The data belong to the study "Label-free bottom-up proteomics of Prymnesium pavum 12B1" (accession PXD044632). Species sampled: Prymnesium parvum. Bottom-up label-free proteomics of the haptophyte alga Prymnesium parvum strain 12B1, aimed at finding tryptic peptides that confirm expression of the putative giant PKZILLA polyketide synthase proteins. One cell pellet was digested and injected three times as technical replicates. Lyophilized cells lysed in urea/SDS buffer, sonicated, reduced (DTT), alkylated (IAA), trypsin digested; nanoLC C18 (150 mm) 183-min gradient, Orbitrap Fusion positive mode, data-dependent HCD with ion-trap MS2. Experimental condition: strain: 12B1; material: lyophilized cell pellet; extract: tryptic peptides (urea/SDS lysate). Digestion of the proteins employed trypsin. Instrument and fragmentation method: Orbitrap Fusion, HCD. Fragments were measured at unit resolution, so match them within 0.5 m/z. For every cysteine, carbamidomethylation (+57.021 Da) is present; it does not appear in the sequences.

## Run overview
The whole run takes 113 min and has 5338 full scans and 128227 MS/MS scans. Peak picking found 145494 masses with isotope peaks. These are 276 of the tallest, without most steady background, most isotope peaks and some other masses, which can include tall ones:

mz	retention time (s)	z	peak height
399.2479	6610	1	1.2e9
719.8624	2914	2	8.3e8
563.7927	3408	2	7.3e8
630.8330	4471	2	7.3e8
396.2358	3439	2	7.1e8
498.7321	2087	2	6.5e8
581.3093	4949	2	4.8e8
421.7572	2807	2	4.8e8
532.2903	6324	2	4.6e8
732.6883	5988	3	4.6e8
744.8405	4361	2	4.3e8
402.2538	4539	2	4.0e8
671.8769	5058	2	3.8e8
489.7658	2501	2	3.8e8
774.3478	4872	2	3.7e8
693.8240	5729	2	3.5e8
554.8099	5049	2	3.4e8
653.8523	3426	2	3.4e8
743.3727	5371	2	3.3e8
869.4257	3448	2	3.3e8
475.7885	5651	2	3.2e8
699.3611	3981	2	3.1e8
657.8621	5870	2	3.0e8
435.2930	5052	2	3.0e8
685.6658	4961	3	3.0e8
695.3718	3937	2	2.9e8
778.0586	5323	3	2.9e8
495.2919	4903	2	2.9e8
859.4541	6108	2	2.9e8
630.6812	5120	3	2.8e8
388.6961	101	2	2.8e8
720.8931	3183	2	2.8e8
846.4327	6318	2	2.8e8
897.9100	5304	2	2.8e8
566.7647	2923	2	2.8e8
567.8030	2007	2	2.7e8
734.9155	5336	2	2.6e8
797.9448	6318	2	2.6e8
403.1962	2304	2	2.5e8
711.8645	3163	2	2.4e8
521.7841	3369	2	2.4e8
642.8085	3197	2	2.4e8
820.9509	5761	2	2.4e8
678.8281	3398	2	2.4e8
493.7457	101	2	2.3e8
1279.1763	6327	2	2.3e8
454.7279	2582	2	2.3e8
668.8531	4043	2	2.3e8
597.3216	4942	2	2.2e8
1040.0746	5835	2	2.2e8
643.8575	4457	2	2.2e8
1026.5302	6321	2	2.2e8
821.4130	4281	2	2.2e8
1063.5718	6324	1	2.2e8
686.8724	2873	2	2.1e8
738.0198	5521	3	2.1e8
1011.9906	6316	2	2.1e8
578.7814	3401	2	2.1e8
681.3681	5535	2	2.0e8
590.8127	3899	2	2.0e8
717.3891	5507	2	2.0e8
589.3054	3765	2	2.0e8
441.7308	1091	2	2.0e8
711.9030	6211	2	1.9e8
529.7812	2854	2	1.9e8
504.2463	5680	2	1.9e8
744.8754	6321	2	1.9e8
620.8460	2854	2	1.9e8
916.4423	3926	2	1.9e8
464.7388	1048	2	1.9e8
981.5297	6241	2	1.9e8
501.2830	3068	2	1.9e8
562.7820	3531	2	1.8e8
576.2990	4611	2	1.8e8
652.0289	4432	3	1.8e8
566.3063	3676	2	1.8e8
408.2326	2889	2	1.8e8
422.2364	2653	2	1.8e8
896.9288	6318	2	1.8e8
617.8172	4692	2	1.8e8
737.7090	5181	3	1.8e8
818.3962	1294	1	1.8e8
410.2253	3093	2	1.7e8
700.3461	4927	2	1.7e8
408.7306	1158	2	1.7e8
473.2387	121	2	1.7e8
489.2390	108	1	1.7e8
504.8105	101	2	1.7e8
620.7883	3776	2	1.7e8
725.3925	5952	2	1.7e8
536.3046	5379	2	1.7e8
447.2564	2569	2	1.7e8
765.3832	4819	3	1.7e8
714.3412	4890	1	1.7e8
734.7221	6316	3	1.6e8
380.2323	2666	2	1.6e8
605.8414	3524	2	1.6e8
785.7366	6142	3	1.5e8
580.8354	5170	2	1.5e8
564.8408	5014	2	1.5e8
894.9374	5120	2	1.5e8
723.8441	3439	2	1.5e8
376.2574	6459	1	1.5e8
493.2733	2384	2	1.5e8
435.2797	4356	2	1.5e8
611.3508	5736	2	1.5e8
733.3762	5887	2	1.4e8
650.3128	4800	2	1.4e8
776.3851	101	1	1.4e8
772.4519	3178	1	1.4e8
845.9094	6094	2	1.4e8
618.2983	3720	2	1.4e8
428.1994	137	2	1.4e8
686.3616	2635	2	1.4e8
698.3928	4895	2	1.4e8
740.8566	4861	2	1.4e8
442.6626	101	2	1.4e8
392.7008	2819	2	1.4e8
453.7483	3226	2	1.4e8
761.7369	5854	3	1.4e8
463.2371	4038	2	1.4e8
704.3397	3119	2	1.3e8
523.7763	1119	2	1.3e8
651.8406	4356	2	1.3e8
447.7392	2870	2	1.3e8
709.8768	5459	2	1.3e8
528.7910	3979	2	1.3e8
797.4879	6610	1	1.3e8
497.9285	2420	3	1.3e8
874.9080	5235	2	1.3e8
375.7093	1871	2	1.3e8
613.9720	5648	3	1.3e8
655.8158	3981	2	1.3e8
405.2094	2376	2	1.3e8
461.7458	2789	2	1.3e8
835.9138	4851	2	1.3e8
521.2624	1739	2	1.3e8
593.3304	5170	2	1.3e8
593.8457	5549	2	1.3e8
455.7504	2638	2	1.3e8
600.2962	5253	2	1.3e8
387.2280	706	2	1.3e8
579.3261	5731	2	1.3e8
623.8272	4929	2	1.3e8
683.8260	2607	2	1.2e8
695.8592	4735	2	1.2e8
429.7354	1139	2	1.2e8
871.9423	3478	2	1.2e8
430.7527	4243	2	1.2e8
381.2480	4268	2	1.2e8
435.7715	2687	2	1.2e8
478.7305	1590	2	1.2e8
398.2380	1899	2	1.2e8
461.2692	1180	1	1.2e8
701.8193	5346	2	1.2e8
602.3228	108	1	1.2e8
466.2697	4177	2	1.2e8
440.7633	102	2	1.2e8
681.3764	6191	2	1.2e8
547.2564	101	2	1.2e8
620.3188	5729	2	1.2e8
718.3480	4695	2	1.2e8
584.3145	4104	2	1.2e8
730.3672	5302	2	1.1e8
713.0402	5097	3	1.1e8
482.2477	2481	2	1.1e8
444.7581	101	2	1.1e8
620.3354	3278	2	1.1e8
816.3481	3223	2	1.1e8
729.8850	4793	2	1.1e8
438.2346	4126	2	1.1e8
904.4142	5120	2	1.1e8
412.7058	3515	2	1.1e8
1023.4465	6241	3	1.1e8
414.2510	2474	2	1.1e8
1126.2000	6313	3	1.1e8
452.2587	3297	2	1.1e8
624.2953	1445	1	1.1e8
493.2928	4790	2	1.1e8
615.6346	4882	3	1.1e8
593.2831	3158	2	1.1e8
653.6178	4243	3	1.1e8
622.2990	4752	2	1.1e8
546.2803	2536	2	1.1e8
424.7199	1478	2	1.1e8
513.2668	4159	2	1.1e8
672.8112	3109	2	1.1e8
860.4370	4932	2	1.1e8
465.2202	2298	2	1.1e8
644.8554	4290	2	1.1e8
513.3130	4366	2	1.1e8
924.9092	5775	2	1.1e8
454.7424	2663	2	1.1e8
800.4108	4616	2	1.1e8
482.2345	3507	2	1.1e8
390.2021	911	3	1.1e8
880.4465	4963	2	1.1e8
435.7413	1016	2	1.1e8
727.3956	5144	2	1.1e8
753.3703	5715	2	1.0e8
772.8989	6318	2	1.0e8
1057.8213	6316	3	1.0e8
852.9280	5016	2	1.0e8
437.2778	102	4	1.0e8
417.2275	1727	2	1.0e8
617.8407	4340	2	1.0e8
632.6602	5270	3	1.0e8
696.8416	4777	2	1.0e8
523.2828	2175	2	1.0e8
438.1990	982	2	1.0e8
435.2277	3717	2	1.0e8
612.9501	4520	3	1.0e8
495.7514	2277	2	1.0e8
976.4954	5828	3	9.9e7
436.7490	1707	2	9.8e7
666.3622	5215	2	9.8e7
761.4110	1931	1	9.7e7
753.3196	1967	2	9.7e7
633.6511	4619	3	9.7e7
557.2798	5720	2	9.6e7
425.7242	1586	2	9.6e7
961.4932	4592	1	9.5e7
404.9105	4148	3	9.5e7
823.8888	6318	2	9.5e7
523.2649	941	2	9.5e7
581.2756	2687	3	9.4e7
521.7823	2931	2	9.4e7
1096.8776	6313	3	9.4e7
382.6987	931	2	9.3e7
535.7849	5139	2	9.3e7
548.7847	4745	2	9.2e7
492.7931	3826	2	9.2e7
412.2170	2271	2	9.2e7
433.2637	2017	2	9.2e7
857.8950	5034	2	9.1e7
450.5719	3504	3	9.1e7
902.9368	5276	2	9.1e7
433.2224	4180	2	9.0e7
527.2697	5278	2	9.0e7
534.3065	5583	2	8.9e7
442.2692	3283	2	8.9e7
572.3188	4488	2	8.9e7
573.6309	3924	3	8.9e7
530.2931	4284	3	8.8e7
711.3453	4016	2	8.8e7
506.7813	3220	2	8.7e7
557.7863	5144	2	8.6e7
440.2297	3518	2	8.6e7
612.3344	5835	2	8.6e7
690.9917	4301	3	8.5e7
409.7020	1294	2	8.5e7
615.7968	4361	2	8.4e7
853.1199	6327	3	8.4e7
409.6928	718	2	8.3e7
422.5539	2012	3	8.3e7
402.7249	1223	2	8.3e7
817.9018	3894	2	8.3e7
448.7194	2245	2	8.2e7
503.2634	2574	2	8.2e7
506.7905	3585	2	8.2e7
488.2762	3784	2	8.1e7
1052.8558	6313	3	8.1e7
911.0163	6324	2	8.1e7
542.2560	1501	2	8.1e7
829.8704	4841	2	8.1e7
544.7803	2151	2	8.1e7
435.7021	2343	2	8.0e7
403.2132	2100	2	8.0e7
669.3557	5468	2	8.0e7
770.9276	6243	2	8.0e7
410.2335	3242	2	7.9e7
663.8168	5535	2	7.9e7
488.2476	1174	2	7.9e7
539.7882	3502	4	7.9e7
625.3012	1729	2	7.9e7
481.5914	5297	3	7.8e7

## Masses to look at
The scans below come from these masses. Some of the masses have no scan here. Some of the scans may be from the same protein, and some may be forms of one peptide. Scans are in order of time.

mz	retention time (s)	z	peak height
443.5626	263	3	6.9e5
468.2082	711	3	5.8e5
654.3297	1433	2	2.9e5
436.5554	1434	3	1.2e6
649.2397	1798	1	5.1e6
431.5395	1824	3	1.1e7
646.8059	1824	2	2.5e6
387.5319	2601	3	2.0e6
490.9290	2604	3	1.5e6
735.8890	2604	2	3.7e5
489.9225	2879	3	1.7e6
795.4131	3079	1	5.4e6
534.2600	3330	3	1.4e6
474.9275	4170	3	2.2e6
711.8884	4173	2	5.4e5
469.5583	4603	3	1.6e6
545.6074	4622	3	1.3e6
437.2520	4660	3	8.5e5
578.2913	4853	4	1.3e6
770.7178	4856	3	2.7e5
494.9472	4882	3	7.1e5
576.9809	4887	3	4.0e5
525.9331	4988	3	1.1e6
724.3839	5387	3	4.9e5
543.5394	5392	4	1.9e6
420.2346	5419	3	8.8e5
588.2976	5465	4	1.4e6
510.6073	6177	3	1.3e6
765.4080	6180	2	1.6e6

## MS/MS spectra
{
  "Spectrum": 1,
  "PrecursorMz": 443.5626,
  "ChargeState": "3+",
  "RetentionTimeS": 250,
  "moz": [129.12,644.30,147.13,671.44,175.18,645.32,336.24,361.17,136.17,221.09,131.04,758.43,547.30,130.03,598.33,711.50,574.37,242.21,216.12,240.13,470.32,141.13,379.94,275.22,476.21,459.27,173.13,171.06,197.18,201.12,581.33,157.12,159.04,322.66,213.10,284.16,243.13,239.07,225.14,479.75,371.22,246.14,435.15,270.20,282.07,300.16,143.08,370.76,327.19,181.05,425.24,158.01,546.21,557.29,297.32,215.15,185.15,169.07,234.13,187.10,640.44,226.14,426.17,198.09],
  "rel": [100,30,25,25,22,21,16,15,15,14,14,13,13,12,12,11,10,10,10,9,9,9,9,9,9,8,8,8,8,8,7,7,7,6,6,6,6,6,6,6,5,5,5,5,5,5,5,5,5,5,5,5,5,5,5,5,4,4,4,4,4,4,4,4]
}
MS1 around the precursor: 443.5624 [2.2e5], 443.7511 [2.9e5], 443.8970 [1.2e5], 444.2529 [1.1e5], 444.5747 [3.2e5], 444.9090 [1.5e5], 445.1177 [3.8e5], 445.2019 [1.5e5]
Labelled peaks: {"175.18": "y(1) +R", "361.17": "y(3) +GE", "476.21": "y(4) +D", "547.30": "y(5) +A", "644.30": "y(6) +P", "322.66": "y(6)²⁺", "479.75": "y(9)²⁺ +GEK", "242.21": "b(2) +KL", "371.22": "b(3) +E", "557.29": "b(5) +GE", "157.12": "y(1)-H2O", "225.14": "b(2)-NH3"}
Possible identities:
1) KLEGEKPADGER	0.99
Protein: Coatomer subunit beta' (AB1Y20_023666, A0AB34JF09)

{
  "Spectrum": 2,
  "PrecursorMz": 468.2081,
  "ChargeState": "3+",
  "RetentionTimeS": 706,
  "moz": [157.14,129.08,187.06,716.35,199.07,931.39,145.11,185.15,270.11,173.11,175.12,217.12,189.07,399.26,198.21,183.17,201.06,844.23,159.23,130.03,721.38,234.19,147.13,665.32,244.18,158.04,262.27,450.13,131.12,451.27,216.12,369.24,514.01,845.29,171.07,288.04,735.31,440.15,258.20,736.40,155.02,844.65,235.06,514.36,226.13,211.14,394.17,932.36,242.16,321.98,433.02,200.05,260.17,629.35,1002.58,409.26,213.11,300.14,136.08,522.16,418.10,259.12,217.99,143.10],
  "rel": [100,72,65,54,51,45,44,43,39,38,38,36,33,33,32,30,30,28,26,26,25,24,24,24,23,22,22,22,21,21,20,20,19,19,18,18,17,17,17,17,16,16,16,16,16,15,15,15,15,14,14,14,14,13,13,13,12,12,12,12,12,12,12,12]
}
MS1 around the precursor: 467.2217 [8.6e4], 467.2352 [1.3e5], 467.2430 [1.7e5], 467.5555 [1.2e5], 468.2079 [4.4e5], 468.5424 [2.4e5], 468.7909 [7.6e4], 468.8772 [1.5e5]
Labelled peaks: {"175.12": "y(1) +R", "262.27": "y(2) +S", "399.26": "y(3) +H", "514.36": "y(4) +D", "629.35": "y(5) +D", "716.35": "y(6) +S", "394.17": "y(7)²⁺ +A", "931.39": "y(9) +SG", "1002.58": "y(10) +A", "185.15": "b(2) +LA", "300.14": "b(3) +D", "244.18": "y(2)-H2O", "157.14": "a(2) or y(1)-H2O", "932.36": "y(9) M+1"}
Possible identities:
1) LADTASGASDDHSR	0.99
Protein: Citrate transporter-like domain-containing protein (AB1Y20_013777, A0AB34IHE5)

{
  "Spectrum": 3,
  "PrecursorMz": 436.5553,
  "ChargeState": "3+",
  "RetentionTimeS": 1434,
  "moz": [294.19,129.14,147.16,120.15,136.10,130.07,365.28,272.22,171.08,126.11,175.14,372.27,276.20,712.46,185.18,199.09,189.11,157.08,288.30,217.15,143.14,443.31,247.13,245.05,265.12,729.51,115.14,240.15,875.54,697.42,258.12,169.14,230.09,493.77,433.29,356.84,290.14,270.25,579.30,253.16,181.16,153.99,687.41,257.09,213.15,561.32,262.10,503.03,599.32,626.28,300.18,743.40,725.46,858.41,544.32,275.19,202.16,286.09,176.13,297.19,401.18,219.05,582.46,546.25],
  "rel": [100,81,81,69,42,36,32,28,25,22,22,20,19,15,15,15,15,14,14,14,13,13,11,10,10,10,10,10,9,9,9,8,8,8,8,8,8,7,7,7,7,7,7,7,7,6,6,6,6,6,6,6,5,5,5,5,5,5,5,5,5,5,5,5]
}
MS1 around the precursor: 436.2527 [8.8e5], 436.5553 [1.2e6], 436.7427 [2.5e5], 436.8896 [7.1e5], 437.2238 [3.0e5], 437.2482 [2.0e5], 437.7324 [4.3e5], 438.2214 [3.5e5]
Labelled peaks: {"147.16": "y(1) +K", "275.19": "y(2) +Q", "443.31": "y(4) +PA", "599.32": "y(5) +R", "300.18": "y(5)²⁺", "712.46": "y(6) +L", "356.84": "y(6)²⁺", "875.54": "y(7) +Y", "503.03": "y(8)²⁺ +E", "546.25": "y(9)²⁺ +S", "217.15": "b(2) +ES", "129.14": "y(1)-H2O", "258.12": "y(2)-NH3", "199.09": "b(2)-H2O", "286.09": "b(3)-H2O", "189.11": "a(2)", "276.20": "a(3)", "433.29": "b(4) or b(7)²⁺", "136.10": "imm Y"}
Possible identities:
1) ESSEYLRPAQK	0.99
Protein: a variant or close relative of Uncharacterized protein (AB1Y20_022738, A0AB34JIG0)

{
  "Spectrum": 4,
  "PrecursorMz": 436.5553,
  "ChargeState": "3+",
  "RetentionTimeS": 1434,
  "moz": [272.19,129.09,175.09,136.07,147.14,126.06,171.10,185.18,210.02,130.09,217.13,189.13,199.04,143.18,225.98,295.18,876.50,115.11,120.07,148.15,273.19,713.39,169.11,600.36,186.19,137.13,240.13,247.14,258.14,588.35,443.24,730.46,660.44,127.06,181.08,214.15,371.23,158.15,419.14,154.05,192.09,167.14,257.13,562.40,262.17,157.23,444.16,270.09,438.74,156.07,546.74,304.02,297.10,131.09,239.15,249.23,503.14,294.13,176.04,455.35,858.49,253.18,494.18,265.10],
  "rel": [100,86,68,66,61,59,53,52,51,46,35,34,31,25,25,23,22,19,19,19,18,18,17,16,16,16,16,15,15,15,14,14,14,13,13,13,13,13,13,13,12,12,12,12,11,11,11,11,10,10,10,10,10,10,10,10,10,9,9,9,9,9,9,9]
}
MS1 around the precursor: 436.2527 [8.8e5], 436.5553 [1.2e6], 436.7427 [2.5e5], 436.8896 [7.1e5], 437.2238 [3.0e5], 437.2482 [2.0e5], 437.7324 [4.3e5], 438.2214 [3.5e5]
Same precursor as scan 3 and at about the same time. Shared peaks include scan 3's b(2), y(1), y(4) and y(8)²⁺.
Labelled peaks: {"147.14": "y(1) +K", "443.24": "y(4) +PAQ", "503.14": "y(8)²⁺", "217.13": "b(2) +ES", "304.02": "b(3) +S", "129.09": "y(1)-H2O", "257.13": "y(2)-H2O", "258.14": "y(2)-NH3", "199.04": "b(2)-H2O", "189.13": "a(2)", "136.07": "imm Y"}
Possible identities:
1) ESSEYLRPAQK	0.98
Protein: a variant or close relative of Uncharacterized protein (AB1Y20_022738, A0AB34JIG0)

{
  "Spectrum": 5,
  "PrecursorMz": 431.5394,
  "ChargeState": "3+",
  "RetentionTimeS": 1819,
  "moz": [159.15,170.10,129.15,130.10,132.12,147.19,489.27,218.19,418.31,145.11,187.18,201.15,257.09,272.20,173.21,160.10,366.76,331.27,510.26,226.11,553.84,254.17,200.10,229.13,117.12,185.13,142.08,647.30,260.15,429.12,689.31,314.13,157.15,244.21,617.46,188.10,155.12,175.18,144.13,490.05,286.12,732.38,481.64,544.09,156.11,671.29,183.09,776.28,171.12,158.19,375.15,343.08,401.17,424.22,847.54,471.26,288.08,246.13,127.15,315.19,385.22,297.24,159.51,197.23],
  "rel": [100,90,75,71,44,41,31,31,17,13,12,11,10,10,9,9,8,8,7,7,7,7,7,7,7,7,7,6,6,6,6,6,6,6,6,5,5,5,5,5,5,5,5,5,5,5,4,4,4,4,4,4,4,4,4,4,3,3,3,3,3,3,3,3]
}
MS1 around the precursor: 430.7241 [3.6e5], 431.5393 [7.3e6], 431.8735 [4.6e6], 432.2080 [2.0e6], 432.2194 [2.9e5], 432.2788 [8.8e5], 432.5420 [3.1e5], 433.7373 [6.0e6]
Labelled peaks: {"147.19": "y(1) +K", "218.19": "y(2) +A", "418.31": "y(4) +SL", "489.27": "y(5) +A", "617.46": "y(6) +K", "732.38": "y(7) +D", "366.76": "y(7)²⁺", "847.54": "y(8) +D", "424.22": "y(8)²⁺", "510.26": "y(10)²⁺ +GD", "553.84": "y(11)²⁺ +S", "129.15": "y(1)-H2O", "201.15": "y(2)-NH3", "257.09": "b(2)-NH3", "246.13": "a(2)", "159.15": "imm W"}
Possible identities:
1) WSGDDDKASLAK	0.99
Protein: Stress-response A/B barrel domain-containing protein (AB1Y20_008995, A0AB34JZ42)

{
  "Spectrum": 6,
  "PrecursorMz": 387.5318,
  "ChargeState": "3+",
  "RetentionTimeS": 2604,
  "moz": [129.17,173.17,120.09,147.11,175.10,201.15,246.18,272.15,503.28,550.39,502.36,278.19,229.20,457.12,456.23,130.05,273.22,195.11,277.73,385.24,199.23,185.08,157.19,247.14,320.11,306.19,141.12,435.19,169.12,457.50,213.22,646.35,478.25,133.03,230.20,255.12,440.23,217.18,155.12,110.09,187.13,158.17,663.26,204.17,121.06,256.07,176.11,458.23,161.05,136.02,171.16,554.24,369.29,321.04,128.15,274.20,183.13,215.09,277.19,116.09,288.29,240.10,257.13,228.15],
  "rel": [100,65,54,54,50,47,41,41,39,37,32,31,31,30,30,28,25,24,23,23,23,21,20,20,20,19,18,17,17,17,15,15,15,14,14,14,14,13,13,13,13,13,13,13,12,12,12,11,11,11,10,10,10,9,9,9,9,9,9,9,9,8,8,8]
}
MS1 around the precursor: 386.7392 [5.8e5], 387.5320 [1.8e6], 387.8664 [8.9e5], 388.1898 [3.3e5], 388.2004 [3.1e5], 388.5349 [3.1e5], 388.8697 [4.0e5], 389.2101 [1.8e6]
Labelled peaks: none
Possible identities: no peptide assigned

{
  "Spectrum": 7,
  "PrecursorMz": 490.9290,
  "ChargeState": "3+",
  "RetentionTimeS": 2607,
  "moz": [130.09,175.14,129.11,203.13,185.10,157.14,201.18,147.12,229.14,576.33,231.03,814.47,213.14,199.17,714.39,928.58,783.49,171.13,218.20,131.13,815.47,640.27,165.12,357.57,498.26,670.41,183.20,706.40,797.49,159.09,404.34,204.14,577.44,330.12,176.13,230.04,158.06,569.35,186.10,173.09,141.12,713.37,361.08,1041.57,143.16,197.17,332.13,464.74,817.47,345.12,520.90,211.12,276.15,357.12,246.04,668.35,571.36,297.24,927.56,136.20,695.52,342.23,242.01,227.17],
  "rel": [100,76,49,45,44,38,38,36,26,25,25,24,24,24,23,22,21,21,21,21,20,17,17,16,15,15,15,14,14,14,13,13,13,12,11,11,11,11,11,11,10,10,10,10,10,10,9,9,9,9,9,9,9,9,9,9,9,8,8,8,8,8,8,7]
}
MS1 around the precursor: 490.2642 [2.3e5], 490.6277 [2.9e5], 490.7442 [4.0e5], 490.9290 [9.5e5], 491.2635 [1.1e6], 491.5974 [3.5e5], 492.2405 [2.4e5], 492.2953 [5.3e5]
Labelled peaks: {"147.12": "y(1) +K", "218.20": "y(2) +A", "404.34": "y(4) +SV", "576.33": "y(6) +GD", "713.37": "y(7) +H", "357.12": "y(7)²⁺", "814.47": "y(8) +T", "927.56": "y(9) +L", "464.74": "y(9)²⁺", "520.90": "y(10)²⁺ +L", "203.13": "b(2) +TT", "332.13": "b(3) +E", "129.11": "y(1)-H2O", "130.09": "y(1)-NH3", "201.18": "y(2)-NH3", "185.10": "b(2)-H2O", "175.14": "a(2)", "577.44": "y(6) M+1"}
Possible identities:
1) TTEVLLTHGDSVAK	0.99
Protein: GMP synthase (glutamine-hydrolyzing) (AB1Y20_015464, A0AB34K0I9)

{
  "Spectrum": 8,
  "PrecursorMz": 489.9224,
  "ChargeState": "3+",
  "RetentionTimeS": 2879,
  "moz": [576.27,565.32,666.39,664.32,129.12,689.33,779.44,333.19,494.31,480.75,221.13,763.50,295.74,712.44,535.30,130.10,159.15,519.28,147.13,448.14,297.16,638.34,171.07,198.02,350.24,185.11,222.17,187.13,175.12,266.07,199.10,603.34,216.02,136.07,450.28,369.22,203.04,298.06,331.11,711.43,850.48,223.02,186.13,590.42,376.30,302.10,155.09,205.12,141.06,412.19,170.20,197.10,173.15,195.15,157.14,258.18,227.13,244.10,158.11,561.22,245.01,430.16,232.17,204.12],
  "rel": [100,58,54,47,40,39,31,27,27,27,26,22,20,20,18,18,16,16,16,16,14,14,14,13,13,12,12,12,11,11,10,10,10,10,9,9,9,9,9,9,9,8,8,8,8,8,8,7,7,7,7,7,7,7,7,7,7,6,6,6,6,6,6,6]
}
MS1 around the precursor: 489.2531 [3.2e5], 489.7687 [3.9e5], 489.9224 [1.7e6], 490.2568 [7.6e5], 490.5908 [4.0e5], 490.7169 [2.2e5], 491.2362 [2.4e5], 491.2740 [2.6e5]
Labelled peaks: {"147.13": "y(1) +K", "333.19": "y(3) +GE", "448.14": "y(4) +D", "519.28": "y(5) +A", "576.27": "y(6) +G", "689.33": "y(7) +L", "350.24": "b(3) +LVH", "535.30": "b(5) +QG", "666.39": "b(6) +M", "779.44": "b(7) +I", "129.12": "y(1)-H2O", "258.18": "y(2)-H2O", "430.16": "y(4)-H2O", "195.15": "b(2)-H2O", "185.11": "a(2)", "450.28": "a(4)", "638.34": "a(6)"}
Possible identities:
1) LVHQGMILGADGEK	0.99
Protein: leucine--tRNA ligase (AB1Y20_018897, A0AB34JT32)

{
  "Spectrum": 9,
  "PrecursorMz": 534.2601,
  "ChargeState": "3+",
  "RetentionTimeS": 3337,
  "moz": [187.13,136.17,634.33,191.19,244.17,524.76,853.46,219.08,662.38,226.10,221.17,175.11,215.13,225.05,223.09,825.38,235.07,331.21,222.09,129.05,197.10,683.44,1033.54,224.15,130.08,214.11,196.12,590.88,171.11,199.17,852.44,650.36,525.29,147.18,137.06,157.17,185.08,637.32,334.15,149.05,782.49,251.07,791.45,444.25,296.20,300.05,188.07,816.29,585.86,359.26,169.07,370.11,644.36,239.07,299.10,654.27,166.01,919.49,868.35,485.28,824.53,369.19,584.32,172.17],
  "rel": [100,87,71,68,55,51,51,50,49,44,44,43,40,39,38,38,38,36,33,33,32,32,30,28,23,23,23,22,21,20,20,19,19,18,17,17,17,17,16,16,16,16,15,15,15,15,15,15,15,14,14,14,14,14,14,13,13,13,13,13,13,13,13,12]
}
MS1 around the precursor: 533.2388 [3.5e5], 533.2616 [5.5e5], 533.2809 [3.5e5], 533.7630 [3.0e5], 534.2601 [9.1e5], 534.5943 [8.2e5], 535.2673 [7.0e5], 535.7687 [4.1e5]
Labelled peaks: {"147.18": "y(1) +K", "244.17": "y(2) +P", "331.21": "y(3) +S", "444.25": "y(4) +I", "296.20": "y(5)²⁺ +F", "662.38": "y(6) +A", "791.45": "y(7) +E", "919.49": "y(8) +Q", "1033.54": "y(9) +N", "585.86": "y(10)²⁺ +H", "634.33": "y(11)²⁺ +P", "219.08": "b(2) +FA", "334.15": "b(3) +D", "129.05": "y(1)-H2O", "226.10": "y(2)-H2O", "644.36": "y(6)-H2O", "191.19": "a(2)", "654.27": "a(6)"}
Possible identities:
1) FADPHNQEAFISPK	0.99
Protein: leucine--tRNA ligase (AB1Y20_018897, A0AB34JT32)

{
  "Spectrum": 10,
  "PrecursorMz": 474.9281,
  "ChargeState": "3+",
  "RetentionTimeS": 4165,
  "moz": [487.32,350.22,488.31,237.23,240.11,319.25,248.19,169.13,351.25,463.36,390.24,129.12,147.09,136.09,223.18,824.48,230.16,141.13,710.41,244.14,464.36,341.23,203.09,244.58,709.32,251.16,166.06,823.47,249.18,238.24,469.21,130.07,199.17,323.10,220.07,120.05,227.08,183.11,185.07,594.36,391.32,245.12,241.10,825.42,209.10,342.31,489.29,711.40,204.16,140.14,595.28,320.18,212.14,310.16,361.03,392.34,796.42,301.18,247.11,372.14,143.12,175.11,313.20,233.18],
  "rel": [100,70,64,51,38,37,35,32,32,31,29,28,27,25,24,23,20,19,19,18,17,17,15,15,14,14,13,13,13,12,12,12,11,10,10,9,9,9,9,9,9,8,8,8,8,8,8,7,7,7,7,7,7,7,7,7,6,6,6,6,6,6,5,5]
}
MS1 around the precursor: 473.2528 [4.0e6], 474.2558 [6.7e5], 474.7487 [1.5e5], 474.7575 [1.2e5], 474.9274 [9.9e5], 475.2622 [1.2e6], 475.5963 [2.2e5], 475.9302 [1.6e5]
Labelled peaks: {"147.09": "y(1) +K", "248.19": "y(2) +T", "319.25": "y(3) +A", "390.24": "y(4) +A", "487.32": "y(5) +P", "244.14": "y(5)²⁺", "237.23": "b(2) +VH", "350.22": "b(3) +L", "463.36": "b(4) +I", "594.36": "b(5) +M", "709.32": "b(6) +D", "823.47": "b(7) +N", "129.12": "y(1)-H2O", "230.16": "y(2)-H2O", "209.10": "a(2)", "391.32": "y(4) M+1"}
Possible identities:
1) VHLIMDNLPAATK	0.99
Protein: Transmembrane 9 superfamily member (AB1Y20_018718, A0AB34JSY5)

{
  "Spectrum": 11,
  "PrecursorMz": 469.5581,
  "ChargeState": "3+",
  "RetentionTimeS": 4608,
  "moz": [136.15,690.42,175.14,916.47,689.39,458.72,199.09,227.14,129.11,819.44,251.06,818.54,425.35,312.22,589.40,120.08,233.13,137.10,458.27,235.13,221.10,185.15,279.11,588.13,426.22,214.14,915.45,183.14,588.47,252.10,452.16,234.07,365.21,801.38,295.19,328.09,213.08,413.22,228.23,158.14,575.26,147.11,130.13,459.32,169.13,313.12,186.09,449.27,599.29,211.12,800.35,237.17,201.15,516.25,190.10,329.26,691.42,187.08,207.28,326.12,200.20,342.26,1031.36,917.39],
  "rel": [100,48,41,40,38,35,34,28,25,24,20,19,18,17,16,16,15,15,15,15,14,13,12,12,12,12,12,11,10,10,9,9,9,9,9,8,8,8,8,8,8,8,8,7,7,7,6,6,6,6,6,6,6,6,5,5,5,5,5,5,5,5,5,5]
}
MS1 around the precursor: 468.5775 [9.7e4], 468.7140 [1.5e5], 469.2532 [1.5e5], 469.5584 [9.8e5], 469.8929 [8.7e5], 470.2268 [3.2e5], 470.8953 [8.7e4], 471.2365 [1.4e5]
Labelled peaks: {"175.14": "y(1) +R", "312.22": "y(2) +H", "425.35": "y(3) +L", "588.47": "y(4) +Y", "689.39": "y(5) +T", "818.54": "y(6) +E", "915.45": "y(7) +P", "458.72": "y(7)²⁺", "214.14": "b(3) +GGV", "589.40": "b(6) +YDP", "819.44": "b(8) +ET", "158.14": "y(1)-NH3", "449.27": "y(7)-H2O²⁺", "295.19": "b(6)²⁺ or y(2)-NH3", "801.38": "b(8)-H2O or y(6)-NH3", "136.15": "imm Y"}
Possible identities:
1) GGVYDPETYLHR	0.99
Protein: RNA helicase (AB1Y20_022348, A0AB34JFY1)

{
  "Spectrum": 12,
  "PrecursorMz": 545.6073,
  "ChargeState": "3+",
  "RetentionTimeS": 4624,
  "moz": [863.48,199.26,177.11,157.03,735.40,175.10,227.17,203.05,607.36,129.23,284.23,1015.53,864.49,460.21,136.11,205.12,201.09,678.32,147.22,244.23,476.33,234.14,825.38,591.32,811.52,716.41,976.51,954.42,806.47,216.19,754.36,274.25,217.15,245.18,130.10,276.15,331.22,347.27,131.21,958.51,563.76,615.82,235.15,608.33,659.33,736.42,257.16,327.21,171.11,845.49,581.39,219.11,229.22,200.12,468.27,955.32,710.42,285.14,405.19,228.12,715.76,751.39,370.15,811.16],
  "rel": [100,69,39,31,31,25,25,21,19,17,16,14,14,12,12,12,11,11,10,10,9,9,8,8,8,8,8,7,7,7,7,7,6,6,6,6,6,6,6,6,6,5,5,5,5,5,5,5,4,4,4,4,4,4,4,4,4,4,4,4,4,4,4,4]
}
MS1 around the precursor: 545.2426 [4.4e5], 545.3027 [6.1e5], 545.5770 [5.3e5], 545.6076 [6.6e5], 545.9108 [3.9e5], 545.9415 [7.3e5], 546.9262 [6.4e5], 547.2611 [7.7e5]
Labelled peaks: {"147.22": "y(1) +K", "244.23": "y(2) +P", "331.22": "y(3) +S", "468.27": "y(4) +H", "581.39": "y(5) +I", "710.42": "y(6) +E", "811.52": "y(7) +T", "958.51": "y(8) +F", "1015.53": "y(9) +G", "615.82": "y(11)²⁺ +SQ", "205.12": "b(2) +GF", "405.19": "b(4) +LS", "129.23": "y(1)-H2O", "227.17": "y(2)-NH3", "806.47": "b(8)-H2O", "177.11": "a(2)"}
Possible identities:
1) GFLSSQGFTEIHSPK	0.99
Protein: aspartate--tRNA ligase (AB1Y20_009852, A0AB34K1K9)

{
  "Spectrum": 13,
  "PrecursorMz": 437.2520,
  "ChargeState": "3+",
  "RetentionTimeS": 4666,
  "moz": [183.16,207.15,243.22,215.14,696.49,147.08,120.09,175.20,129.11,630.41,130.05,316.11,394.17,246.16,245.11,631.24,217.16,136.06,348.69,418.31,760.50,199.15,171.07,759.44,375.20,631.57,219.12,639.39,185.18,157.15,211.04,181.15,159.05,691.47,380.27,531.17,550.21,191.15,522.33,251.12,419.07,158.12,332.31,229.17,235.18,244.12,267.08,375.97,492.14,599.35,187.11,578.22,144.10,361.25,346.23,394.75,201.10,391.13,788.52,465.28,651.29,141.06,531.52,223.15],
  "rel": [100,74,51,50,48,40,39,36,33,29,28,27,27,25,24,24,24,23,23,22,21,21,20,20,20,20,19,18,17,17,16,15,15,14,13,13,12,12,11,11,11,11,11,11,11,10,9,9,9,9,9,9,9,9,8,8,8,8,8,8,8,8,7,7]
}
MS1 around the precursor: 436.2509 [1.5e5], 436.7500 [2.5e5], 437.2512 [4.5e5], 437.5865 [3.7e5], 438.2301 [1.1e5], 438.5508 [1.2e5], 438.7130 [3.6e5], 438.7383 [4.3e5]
Labelled peaks: {"147.08": "y(1) +K", "246.16": "y(2) +V", "651.29": "y(5) +ELY", "211.04": "b(2) +PL", "129.11": "y(1)-H2O", "229.17": "y(2)-NH3", "183.16": "a(2)", "394.75": "y(6)²⁺ or b(7)²⁺", "522.33": "y(4) or b(5)", "788.52": "y(6) or b(7)", "136.06": "imm Y"}
Possible identities:
1) PLPTLHELYVK	0.99
Protein: Transmembrane protein (AB1Y20_015542, A0AB34JYS9)

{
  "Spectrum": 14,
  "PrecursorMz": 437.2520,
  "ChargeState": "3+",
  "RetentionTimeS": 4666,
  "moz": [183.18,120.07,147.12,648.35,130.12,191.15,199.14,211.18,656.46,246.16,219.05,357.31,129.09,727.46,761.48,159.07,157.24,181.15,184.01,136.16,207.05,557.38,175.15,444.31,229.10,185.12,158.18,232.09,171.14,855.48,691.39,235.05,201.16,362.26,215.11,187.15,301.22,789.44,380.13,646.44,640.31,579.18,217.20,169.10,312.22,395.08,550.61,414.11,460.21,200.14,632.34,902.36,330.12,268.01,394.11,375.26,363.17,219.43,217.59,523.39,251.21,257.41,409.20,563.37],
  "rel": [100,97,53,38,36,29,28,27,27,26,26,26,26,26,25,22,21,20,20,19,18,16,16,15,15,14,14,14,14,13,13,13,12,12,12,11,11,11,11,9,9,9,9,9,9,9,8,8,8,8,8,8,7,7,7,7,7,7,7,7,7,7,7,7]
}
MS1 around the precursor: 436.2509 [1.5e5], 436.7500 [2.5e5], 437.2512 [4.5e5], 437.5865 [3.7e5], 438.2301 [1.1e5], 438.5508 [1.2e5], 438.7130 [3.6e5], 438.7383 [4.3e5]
The same precursor as scan 13 and at about the same time. Shared peaks include that scan's b(2), y(1) and y(2).
Labelled peaks: {"147.12": "y(1) +K", "246.16": "y(2) +V", "550.61": "y(9)²⁺", "211.18": "b(2) +PL", "330.12": "b(6)²⁺", "129.09": "y(1)-H2O", "130.12": "y(1)-NH3", "183.18": "a(2)", "395.08": "y(6)²⁺ or b(7)²⁺", "136.16": "imm Y"}
Possible identities:
1) PLPTLHELYVK	0.98
Protein: Transmembrane protein (AB1Y20_015542, A0AB34JYS9)

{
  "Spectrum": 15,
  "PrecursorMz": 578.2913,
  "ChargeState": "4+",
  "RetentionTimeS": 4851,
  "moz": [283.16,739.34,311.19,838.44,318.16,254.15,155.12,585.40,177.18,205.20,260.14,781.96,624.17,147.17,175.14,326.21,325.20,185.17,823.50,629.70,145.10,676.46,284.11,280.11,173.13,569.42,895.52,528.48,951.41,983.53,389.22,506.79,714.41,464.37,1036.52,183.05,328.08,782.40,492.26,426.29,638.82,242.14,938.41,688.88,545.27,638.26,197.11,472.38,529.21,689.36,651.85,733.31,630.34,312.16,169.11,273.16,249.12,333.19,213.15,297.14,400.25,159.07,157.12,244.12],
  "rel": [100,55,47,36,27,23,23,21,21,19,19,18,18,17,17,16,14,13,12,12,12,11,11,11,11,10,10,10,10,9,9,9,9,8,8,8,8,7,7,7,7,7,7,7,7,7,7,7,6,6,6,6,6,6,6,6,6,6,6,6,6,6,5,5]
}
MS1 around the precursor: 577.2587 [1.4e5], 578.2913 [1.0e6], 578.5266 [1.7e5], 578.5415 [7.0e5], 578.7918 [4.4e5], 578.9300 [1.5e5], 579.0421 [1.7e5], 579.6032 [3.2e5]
Labelled peaks: {"147.17": "y(1) +K", "260.14": "y(2) +I", "389.22": "y(3) +E", "585.40": "y(5) +PV", "714.41": "y(6) +E", "426.29": "y(7)²⁺ +H", "1036.52": "y(9) +AN", "733.31": "y(12)²⁺ +HEY", "781.96": "y(13)²⁺ +P", "895.52": "y(16)²⁺ +GVA", "311.19": "b(2) +FY", "242.14": "y(2)-H2O", "283.16": "a(2)"}
Possible identities:
1) FYLPGVAPHEYANHEPVEIK	0.99
Protein: Transmembrane 9 superfamily member (AB1Y20_018718, A0AB34JSY5)

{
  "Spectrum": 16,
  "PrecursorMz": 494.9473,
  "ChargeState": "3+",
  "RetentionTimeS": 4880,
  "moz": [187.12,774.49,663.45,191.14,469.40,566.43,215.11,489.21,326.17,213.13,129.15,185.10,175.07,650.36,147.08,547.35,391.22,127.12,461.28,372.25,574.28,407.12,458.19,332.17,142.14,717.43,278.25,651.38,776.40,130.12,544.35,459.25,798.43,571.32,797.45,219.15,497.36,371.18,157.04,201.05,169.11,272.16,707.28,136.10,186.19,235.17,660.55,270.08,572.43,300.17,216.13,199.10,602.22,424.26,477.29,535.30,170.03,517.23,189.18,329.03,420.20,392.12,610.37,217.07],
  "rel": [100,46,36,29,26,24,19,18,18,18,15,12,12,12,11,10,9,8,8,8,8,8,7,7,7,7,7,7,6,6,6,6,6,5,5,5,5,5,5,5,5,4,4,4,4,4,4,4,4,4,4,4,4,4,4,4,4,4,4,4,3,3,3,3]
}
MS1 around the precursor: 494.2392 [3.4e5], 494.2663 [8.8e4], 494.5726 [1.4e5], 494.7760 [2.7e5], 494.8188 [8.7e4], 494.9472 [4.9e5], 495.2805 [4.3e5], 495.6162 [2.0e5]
Labelled peaks: {"147.08": "y(1) +K", "372.25": "y(3) +PK", "187.12": "y(3)²⁺", "469.40": "y(4) +P", "566.43": "y(5) +P", "663.45": "y(6) +P", "219.15": "b(2) +AF", "544.35": "b(5) +PDL", "707.28": "b(6) +Y", "129.15": "y(1)-H2O", "547.35": "b(10)-H2O²⁺", "191.14": "a(2)", "489.21": "prec-H2O³⁺", "136.10": "imm Y"}
Possible identities:
1) AFPDLYIPPPPKK	0.99
Protein: NADH dehydrogenase [ubiquinone] iron-sulfur protein 4, mitochondrial (AB1Y20_013435, A0AB34IIN7)

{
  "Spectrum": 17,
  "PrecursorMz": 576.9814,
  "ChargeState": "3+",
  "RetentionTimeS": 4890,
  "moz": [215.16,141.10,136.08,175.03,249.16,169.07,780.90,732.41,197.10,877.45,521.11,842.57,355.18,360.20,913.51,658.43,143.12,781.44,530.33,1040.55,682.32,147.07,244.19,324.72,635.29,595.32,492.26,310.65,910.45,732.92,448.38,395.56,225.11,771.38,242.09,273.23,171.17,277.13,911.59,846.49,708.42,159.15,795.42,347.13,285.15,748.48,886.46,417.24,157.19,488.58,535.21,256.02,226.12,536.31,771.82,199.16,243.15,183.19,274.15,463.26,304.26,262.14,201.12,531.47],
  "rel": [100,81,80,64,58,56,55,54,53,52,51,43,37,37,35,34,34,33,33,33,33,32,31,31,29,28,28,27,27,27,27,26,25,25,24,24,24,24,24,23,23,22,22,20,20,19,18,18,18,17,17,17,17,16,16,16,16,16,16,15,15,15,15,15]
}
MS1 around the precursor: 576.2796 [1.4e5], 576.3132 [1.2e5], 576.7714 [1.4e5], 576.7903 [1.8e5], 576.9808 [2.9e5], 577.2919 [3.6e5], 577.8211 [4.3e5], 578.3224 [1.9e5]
Labelled peaks: {"175.03": "y(1) +R", "304.26": "y(2) +E", "417.24": "y(3) +L", "530.33": "y(4) +L", "658.43": "y(5) +Q", "771.38": "y(6) +L", "842.57": "y(7) +A", "913.51": "y(8) +A", "732.41": "y(14)²⁺", "780.90": "y(15)²⁺ +P", "169.07": "b(2) +PA", "141.10": "a(2)", "521.11": "b(6) or y(15)³⁺", "531.47": "y(4) M+1"}
Possible identities:
1) PAPPSAASHAALQLLER	0.99
Protein: UDP-N-acetylglucosamine--peptide N-acetylglucosaminyltransferase SPINDLY (AB1Y20_021914, A0AB34JFK9)

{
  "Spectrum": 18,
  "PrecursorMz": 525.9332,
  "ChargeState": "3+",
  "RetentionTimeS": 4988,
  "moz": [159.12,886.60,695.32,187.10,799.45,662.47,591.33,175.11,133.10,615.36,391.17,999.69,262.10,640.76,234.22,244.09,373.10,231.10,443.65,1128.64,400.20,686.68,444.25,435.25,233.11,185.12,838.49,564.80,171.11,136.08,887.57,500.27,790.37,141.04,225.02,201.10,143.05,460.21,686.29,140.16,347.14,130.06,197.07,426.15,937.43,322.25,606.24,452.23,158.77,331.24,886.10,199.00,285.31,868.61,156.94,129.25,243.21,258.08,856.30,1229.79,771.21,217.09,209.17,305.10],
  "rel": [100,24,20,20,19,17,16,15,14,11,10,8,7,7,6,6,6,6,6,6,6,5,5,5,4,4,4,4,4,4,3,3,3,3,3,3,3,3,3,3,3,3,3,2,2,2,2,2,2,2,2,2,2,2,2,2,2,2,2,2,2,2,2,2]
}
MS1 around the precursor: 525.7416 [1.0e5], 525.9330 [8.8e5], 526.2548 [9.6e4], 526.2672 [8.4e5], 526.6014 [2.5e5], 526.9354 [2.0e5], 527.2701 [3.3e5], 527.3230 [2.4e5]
Labelled peaks: {"175.11": "y(1) +R", "322.25": "y(2) +F", "435.25": "y(3) +L", "591.33": "y(5) +GV", "662.47": "y(6) +A", "799.45": "y(7) +H", "400.20": "y(7)²⁺", "886.60": "y(8) +S", "443.65": "y(8)²⁺", "999.69": "y(9) +L", "500.27": "y(9)²⁺", "1128.64": "y(10) +E", "564.80": "y(10)²⁺", "615.36": "y(11)²⁺ +T", "695.32": "y(12)²⁺ +C", "187.10": "b(2) +SV", "347.14": "b(3) +C", "391.17": "y(7)-H2O²⁺", "159.12": "a(2)", "887.57": "y(8) M+1"}
Possible identities:
1) SVCTELSHAGVLFR	0.99
Protein: Nucleoside phosphatase GDA1/CD39 (AB1Y20_004318, A0AB34IY45)

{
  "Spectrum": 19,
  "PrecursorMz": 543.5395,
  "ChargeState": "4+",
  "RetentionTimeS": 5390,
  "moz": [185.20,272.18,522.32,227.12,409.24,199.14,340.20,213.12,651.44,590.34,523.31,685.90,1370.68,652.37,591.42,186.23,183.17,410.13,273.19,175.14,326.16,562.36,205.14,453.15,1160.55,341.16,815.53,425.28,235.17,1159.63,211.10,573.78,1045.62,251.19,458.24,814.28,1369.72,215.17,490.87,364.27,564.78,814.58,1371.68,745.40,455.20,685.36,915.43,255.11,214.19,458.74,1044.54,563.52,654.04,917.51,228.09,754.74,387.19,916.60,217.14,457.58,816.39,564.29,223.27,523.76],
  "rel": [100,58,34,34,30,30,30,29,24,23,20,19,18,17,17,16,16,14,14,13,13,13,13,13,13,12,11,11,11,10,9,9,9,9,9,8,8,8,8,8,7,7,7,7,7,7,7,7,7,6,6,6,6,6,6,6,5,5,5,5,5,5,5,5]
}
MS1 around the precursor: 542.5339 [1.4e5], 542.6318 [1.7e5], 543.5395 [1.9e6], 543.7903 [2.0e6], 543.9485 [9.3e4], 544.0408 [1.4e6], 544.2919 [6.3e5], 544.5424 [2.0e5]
Labelled peaks: {"175.14": "y(1) +R", "272.18": "y(2) +P", "409.24": "y(3) +H", "205.14": "y(3)²⁺", "522.32": "y(4) +L", "651.44": "y(5) +E", "326.16": "y(5)²⁺", "915.43": "y(7) +TY", "458.24": "y(7)²⁺", "1044.54": "y(8) +E", "1159.63": "y(9) +D", "387.19": "y(9)³⁺", "425.28": "y(10)³⁺ +L", "1369.72": "y(11) +P", "685.36": "y(11)²⁺", "457.58": "y(11)³⁺", "213.12": "b(2) +VL", "255.11": "y(2)-NH3", "185.20": "a(2)", "916.60": "y(7) M+1"}
Possible identities:
1) VLPELIHPLDETYELHPR	0.99
Protein: Isochorismatase-like domain-containing protein (AB1Y20_012845, A0AB34ILW5)

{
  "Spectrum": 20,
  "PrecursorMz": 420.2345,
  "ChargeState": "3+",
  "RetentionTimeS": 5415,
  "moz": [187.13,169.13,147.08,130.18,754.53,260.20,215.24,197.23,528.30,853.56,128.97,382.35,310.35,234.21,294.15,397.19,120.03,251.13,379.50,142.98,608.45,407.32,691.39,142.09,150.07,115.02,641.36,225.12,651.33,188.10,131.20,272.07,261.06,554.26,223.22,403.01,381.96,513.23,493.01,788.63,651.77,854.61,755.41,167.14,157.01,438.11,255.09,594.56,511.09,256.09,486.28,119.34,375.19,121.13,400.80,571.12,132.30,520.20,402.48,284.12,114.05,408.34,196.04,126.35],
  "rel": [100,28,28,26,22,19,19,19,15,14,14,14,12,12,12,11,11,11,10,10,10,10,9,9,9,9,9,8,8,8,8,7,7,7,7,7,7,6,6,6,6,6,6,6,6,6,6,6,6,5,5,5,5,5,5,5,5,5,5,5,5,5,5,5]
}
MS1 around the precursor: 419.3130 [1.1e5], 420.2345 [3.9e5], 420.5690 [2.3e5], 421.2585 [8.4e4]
Labelled peaks: none
Possible identities: no reliable match

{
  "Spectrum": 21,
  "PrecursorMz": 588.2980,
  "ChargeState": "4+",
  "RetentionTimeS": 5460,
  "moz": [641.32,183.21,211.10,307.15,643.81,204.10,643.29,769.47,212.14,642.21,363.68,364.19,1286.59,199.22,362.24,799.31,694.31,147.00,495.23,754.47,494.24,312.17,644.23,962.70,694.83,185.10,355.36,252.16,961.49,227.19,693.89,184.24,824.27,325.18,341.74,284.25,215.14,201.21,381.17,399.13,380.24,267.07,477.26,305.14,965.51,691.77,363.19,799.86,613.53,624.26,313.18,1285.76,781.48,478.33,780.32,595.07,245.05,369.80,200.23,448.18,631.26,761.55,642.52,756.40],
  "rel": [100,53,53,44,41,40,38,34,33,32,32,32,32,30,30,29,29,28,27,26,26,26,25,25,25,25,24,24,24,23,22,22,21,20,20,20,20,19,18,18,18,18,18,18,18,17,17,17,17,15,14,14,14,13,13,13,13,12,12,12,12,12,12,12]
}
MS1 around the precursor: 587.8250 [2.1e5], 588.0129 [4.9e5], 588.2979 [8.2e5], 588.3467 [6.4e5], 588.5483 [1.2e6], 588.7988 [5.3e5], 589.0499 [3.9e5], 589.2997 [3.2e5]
Labelled peaks: {"147.00": "y(1) +K", "204.10": "y(2) +G", "305.14": "y(3) +T", "362.24": "y(4) +G", "477.26": "y(5) +D", "624.26": "y(6) +F", "824.27": "y(8) +EA", "961.49": "y(9) +H", "595.07": "y(11)²⁺ +NL", "1285.76": "y(12) +P", "643.81": "y(12)²⁺", "694.31": "y(13)²⁺ +T", "799.31": "y(15)²⁺ +PL", "380.24": "b(3) +LEH", "494.24": "b(4) +N", "641.32": "b(5) +F", "754.47": "b(6) +L", "215.14": "a(2)", "642.21": "b(5) M+1"}
Possible identities:
1) LEHNFLPLTPNLHEAFDGTGK	0.99
Protein: Uncharacterized protein (AB1Y20_022738, A0AB34JIG0)

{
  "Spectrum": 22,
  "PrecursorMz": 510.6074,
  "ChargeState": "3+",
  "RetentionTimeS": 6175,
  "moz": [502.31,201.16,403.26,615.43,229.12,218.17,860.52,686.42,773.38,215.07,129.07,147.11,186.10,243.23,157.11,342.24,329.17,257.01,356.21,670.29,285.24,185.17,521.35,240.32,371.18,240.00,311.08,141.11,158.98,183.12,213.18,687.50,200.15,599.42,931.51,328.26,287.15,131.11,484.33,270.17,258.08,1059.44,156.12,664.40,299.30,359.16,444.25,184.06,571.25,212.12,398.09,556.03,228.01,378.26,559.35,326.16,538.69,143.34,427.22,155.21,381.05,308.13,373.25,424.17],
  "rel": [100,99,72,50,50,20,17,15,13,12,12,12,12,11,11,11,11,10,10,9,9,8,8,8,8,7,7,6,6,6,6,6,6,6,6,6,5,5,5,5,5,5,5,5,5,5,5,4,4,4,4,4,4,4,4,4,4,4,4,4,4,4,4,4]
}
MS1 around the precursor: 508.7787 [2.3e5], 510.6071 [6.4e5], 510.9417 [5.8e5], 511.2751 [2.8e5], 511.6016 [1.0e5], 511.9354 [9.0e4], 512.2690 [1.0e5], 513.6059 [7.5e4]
Labelled peaks: {"147.11": "y(1) +K", "218.17": "y(2) +A", "403.26": "y(4) +GQ", "502.31": "y(5) +V", "615.43": "y(6) +L", "686.42": "y(7) +A", "773.38": "y(8) +S", "860.52": "y(9) +S", "931.51": "y(10) +A", "229.12": "b(2) +DL", "342.24": "b(3) +L", "599.42": "b(5) +EQ", "670.29": "b(6) +A", "129.07": "y(1)-H2O", "200.15": "y(2)-H2O", "328.26": "y(3)-H2O", "329.17": "y(3)-NH3", "484.33": "y(5)-H2O", "201.16": "a(2)", "687.50": "y(7) M+1"}
Possible identities:
1) DLLEQASSALVGQAK	0.99
Protein: Uncharacterized protein (AB1Y20_003363, A0AB34JEC5)

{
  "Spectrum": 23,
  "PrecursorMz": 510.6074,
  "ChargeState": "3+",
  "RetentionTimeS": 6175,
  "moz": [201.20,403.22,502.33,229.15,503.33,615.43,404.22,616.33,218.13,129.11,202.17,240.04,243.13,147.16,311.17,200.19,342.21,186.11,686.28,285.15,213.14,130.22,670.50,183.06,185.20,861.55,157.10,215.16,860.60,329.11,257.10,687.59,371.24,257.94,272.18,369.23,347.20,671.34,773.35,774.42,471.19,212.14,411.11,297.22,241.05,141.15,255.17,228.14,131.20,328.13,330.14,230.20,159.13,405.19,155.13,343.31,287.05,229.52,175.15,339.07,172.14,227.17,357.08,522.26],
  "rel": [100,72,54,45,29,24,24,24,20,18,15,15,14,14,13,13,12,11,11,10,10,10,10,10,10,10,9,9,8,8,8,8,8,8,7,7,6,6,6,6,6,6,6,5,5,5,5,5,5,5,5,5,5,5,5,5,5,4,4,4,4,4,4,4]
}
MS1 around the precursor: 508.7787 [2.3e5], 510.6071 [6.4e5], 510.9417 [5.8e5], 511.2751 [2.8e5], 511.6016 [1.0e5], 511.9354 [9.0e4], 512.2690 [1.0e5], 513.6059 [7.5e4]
Same precursor as scan 22 and at about the same time. Shared peaks include scan 22's b(3), b(6), y(1), y(2), y(4), y(5), y(6) and y(9).
Labelled peaks: {"147.16": "y(1) +K", "218.13": "y(2) +A", "403.22": "y(4) +GQ", "502.33": "y(5) +V", "615.43": "y(6) +L", "860.60": "y(9) +SSA", "229.15": "b(2) +DL", "342.21": "b(3) +L", "471.19": "b(4) +E", "670.50": "b(6) +QA", "129.11": "y(1)-H2O", "200.19": "y(2)-H2O", "201.20": "a(2)", "404.22": "y(4) M+1"}
Possible identities:
1) DLLEQASSALVGQAK	0.99
Protein: Uncharacterized protein (AB1Y20_003363, A0AB34JEC5)

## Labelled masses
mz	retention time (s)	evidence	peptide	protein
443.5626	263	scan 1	KLEGEKPADGER	Coatomer subunit beta' (A0AB34JF09)
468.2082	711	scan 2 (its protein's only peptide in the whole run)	LADTASGASDDHSR	Citrate transporter-like domain-containing protein (A0AB34IHE5) (rests on one peptide)
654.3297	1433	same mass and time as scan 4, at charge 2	ESSEYLRPAQK	a variant or close relative of Uncharacterized protein (A0AB34JIG0)
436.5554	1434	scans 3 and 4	ESSEYLRPAQK	a variant or close relative of Uncharacterized protein (A0AB34JIG0)
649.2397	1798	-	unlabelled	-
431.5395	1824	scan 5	WSGDDDKASLAK	Stress-response A/B barrel domain-containing protein (A0AB34JZ42)
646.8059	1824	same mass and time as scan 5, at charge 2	WSGDDDKASLAK	Stress-response A/B barrel domain-containing protein (A0AB34JZ42)
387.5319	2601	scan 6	unlabelled	-
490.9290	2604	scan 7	TTEVLLTHGDSVAK	GMP synthase (glutamine-hydrolyzing) (A0AB34K0I9)
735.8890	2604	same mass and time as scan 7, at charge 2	TTEVLLTHGDSVAK	GMP synthase (glutamine-hydrolyzing) (A0AB34K0I9)
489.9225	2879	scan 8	LVHQGMILGADGEK	leucine--tRNA ligase (A0AB34JT32)
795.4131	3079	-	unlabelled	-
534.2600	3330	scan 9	FADPHNQEAFISPK	leucine--tRNA ligase (A0AB34JT32)
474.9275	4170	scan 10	VHLIMDNLPAATK	Transmembrane 9 superfamily member (A0AB34JSY5)
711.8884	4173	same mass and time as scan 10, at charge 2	VHLIMDNLPAATK	Transmembrane 9 superfamily member (A0AB34JSY5)
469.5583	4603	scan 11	GGVYDPETYLHR	RNA helicase (A0AB34JFY1)
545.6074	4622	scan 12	GFLSSQGFTEIHSPK	aspartate--tRNA ligase (A0AB34K1K9)
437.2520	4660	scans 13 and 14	PLPTLHELYVK	Transmembrane protein (A0AB34JYS9)
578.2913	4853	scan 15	FYLPGVAPHEYANHEPVEIK	Transmembrane 9 superfamily member (A0AB34JSY5)
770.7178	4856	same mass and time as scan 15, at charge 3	FYLPGVAPHEYANHEPVEIK	Transmembrane 9 superfamily member (A0AB34JSY5)
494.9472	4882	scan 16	AFPDLYIPPPPKK	NADH dehydrogenase [ubiquinone] iron-sulfur protein 4, mitochondrial (A0AB34IIN7)
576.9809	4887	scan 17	PAPPSAASHAALQLLER	UDP-N-acetylglucosamine--peptide N-acetylglucosaminyltransferase SPINDLY (A0AB34JFK9)
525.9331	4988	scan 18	SVCTELSHAGVLFR	Nucleoside phosphatase GDA1/CD39 (A0AB34IY45)
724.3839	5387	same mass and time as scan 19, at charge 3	VLPELIHPLDETYELHPR	Isochorismatase-like domain-containing protein (A0AB34ILW5)
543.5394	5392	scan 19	VLPELIHPLDETYELHPR	Isochorismatase-like domain-containing protein (A0AB34ILW5)
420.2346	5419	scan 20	unlabelled	-
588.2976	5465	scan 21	LEHNFLPLTPNLHEAFDGTGK	Uncharacterized protein (A0AB34JIG0)
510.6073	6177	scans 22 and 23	DLLEQASSALVGQAK	Uncharacterized protein (A0AB34JEC5)
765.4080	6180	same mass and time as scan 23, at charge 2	DLLEQASSALVGQAK	Uncharacterized protein (A0AB34JEC5)

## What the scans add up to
- Scans 3, 4 and 21: 2 peptides of Uncharacterized protein (AB1Y20_022738, A0AB34JIG0) or of its close relatives.
- Scans 8 and 9: 2 peptides of leucine--tRNA ligase (AB1Y20_018897, A0AB34JT32). These scans cover residues 630-643 and 690-703 of its 926 residues.
- Scans 10 and 15: 2 peptides of Transmembrane 9 superfamily member (AB1Y20_018718, A0AB34JSY5). These scans cover residues 19-38 and 120-132 of its 626 residues.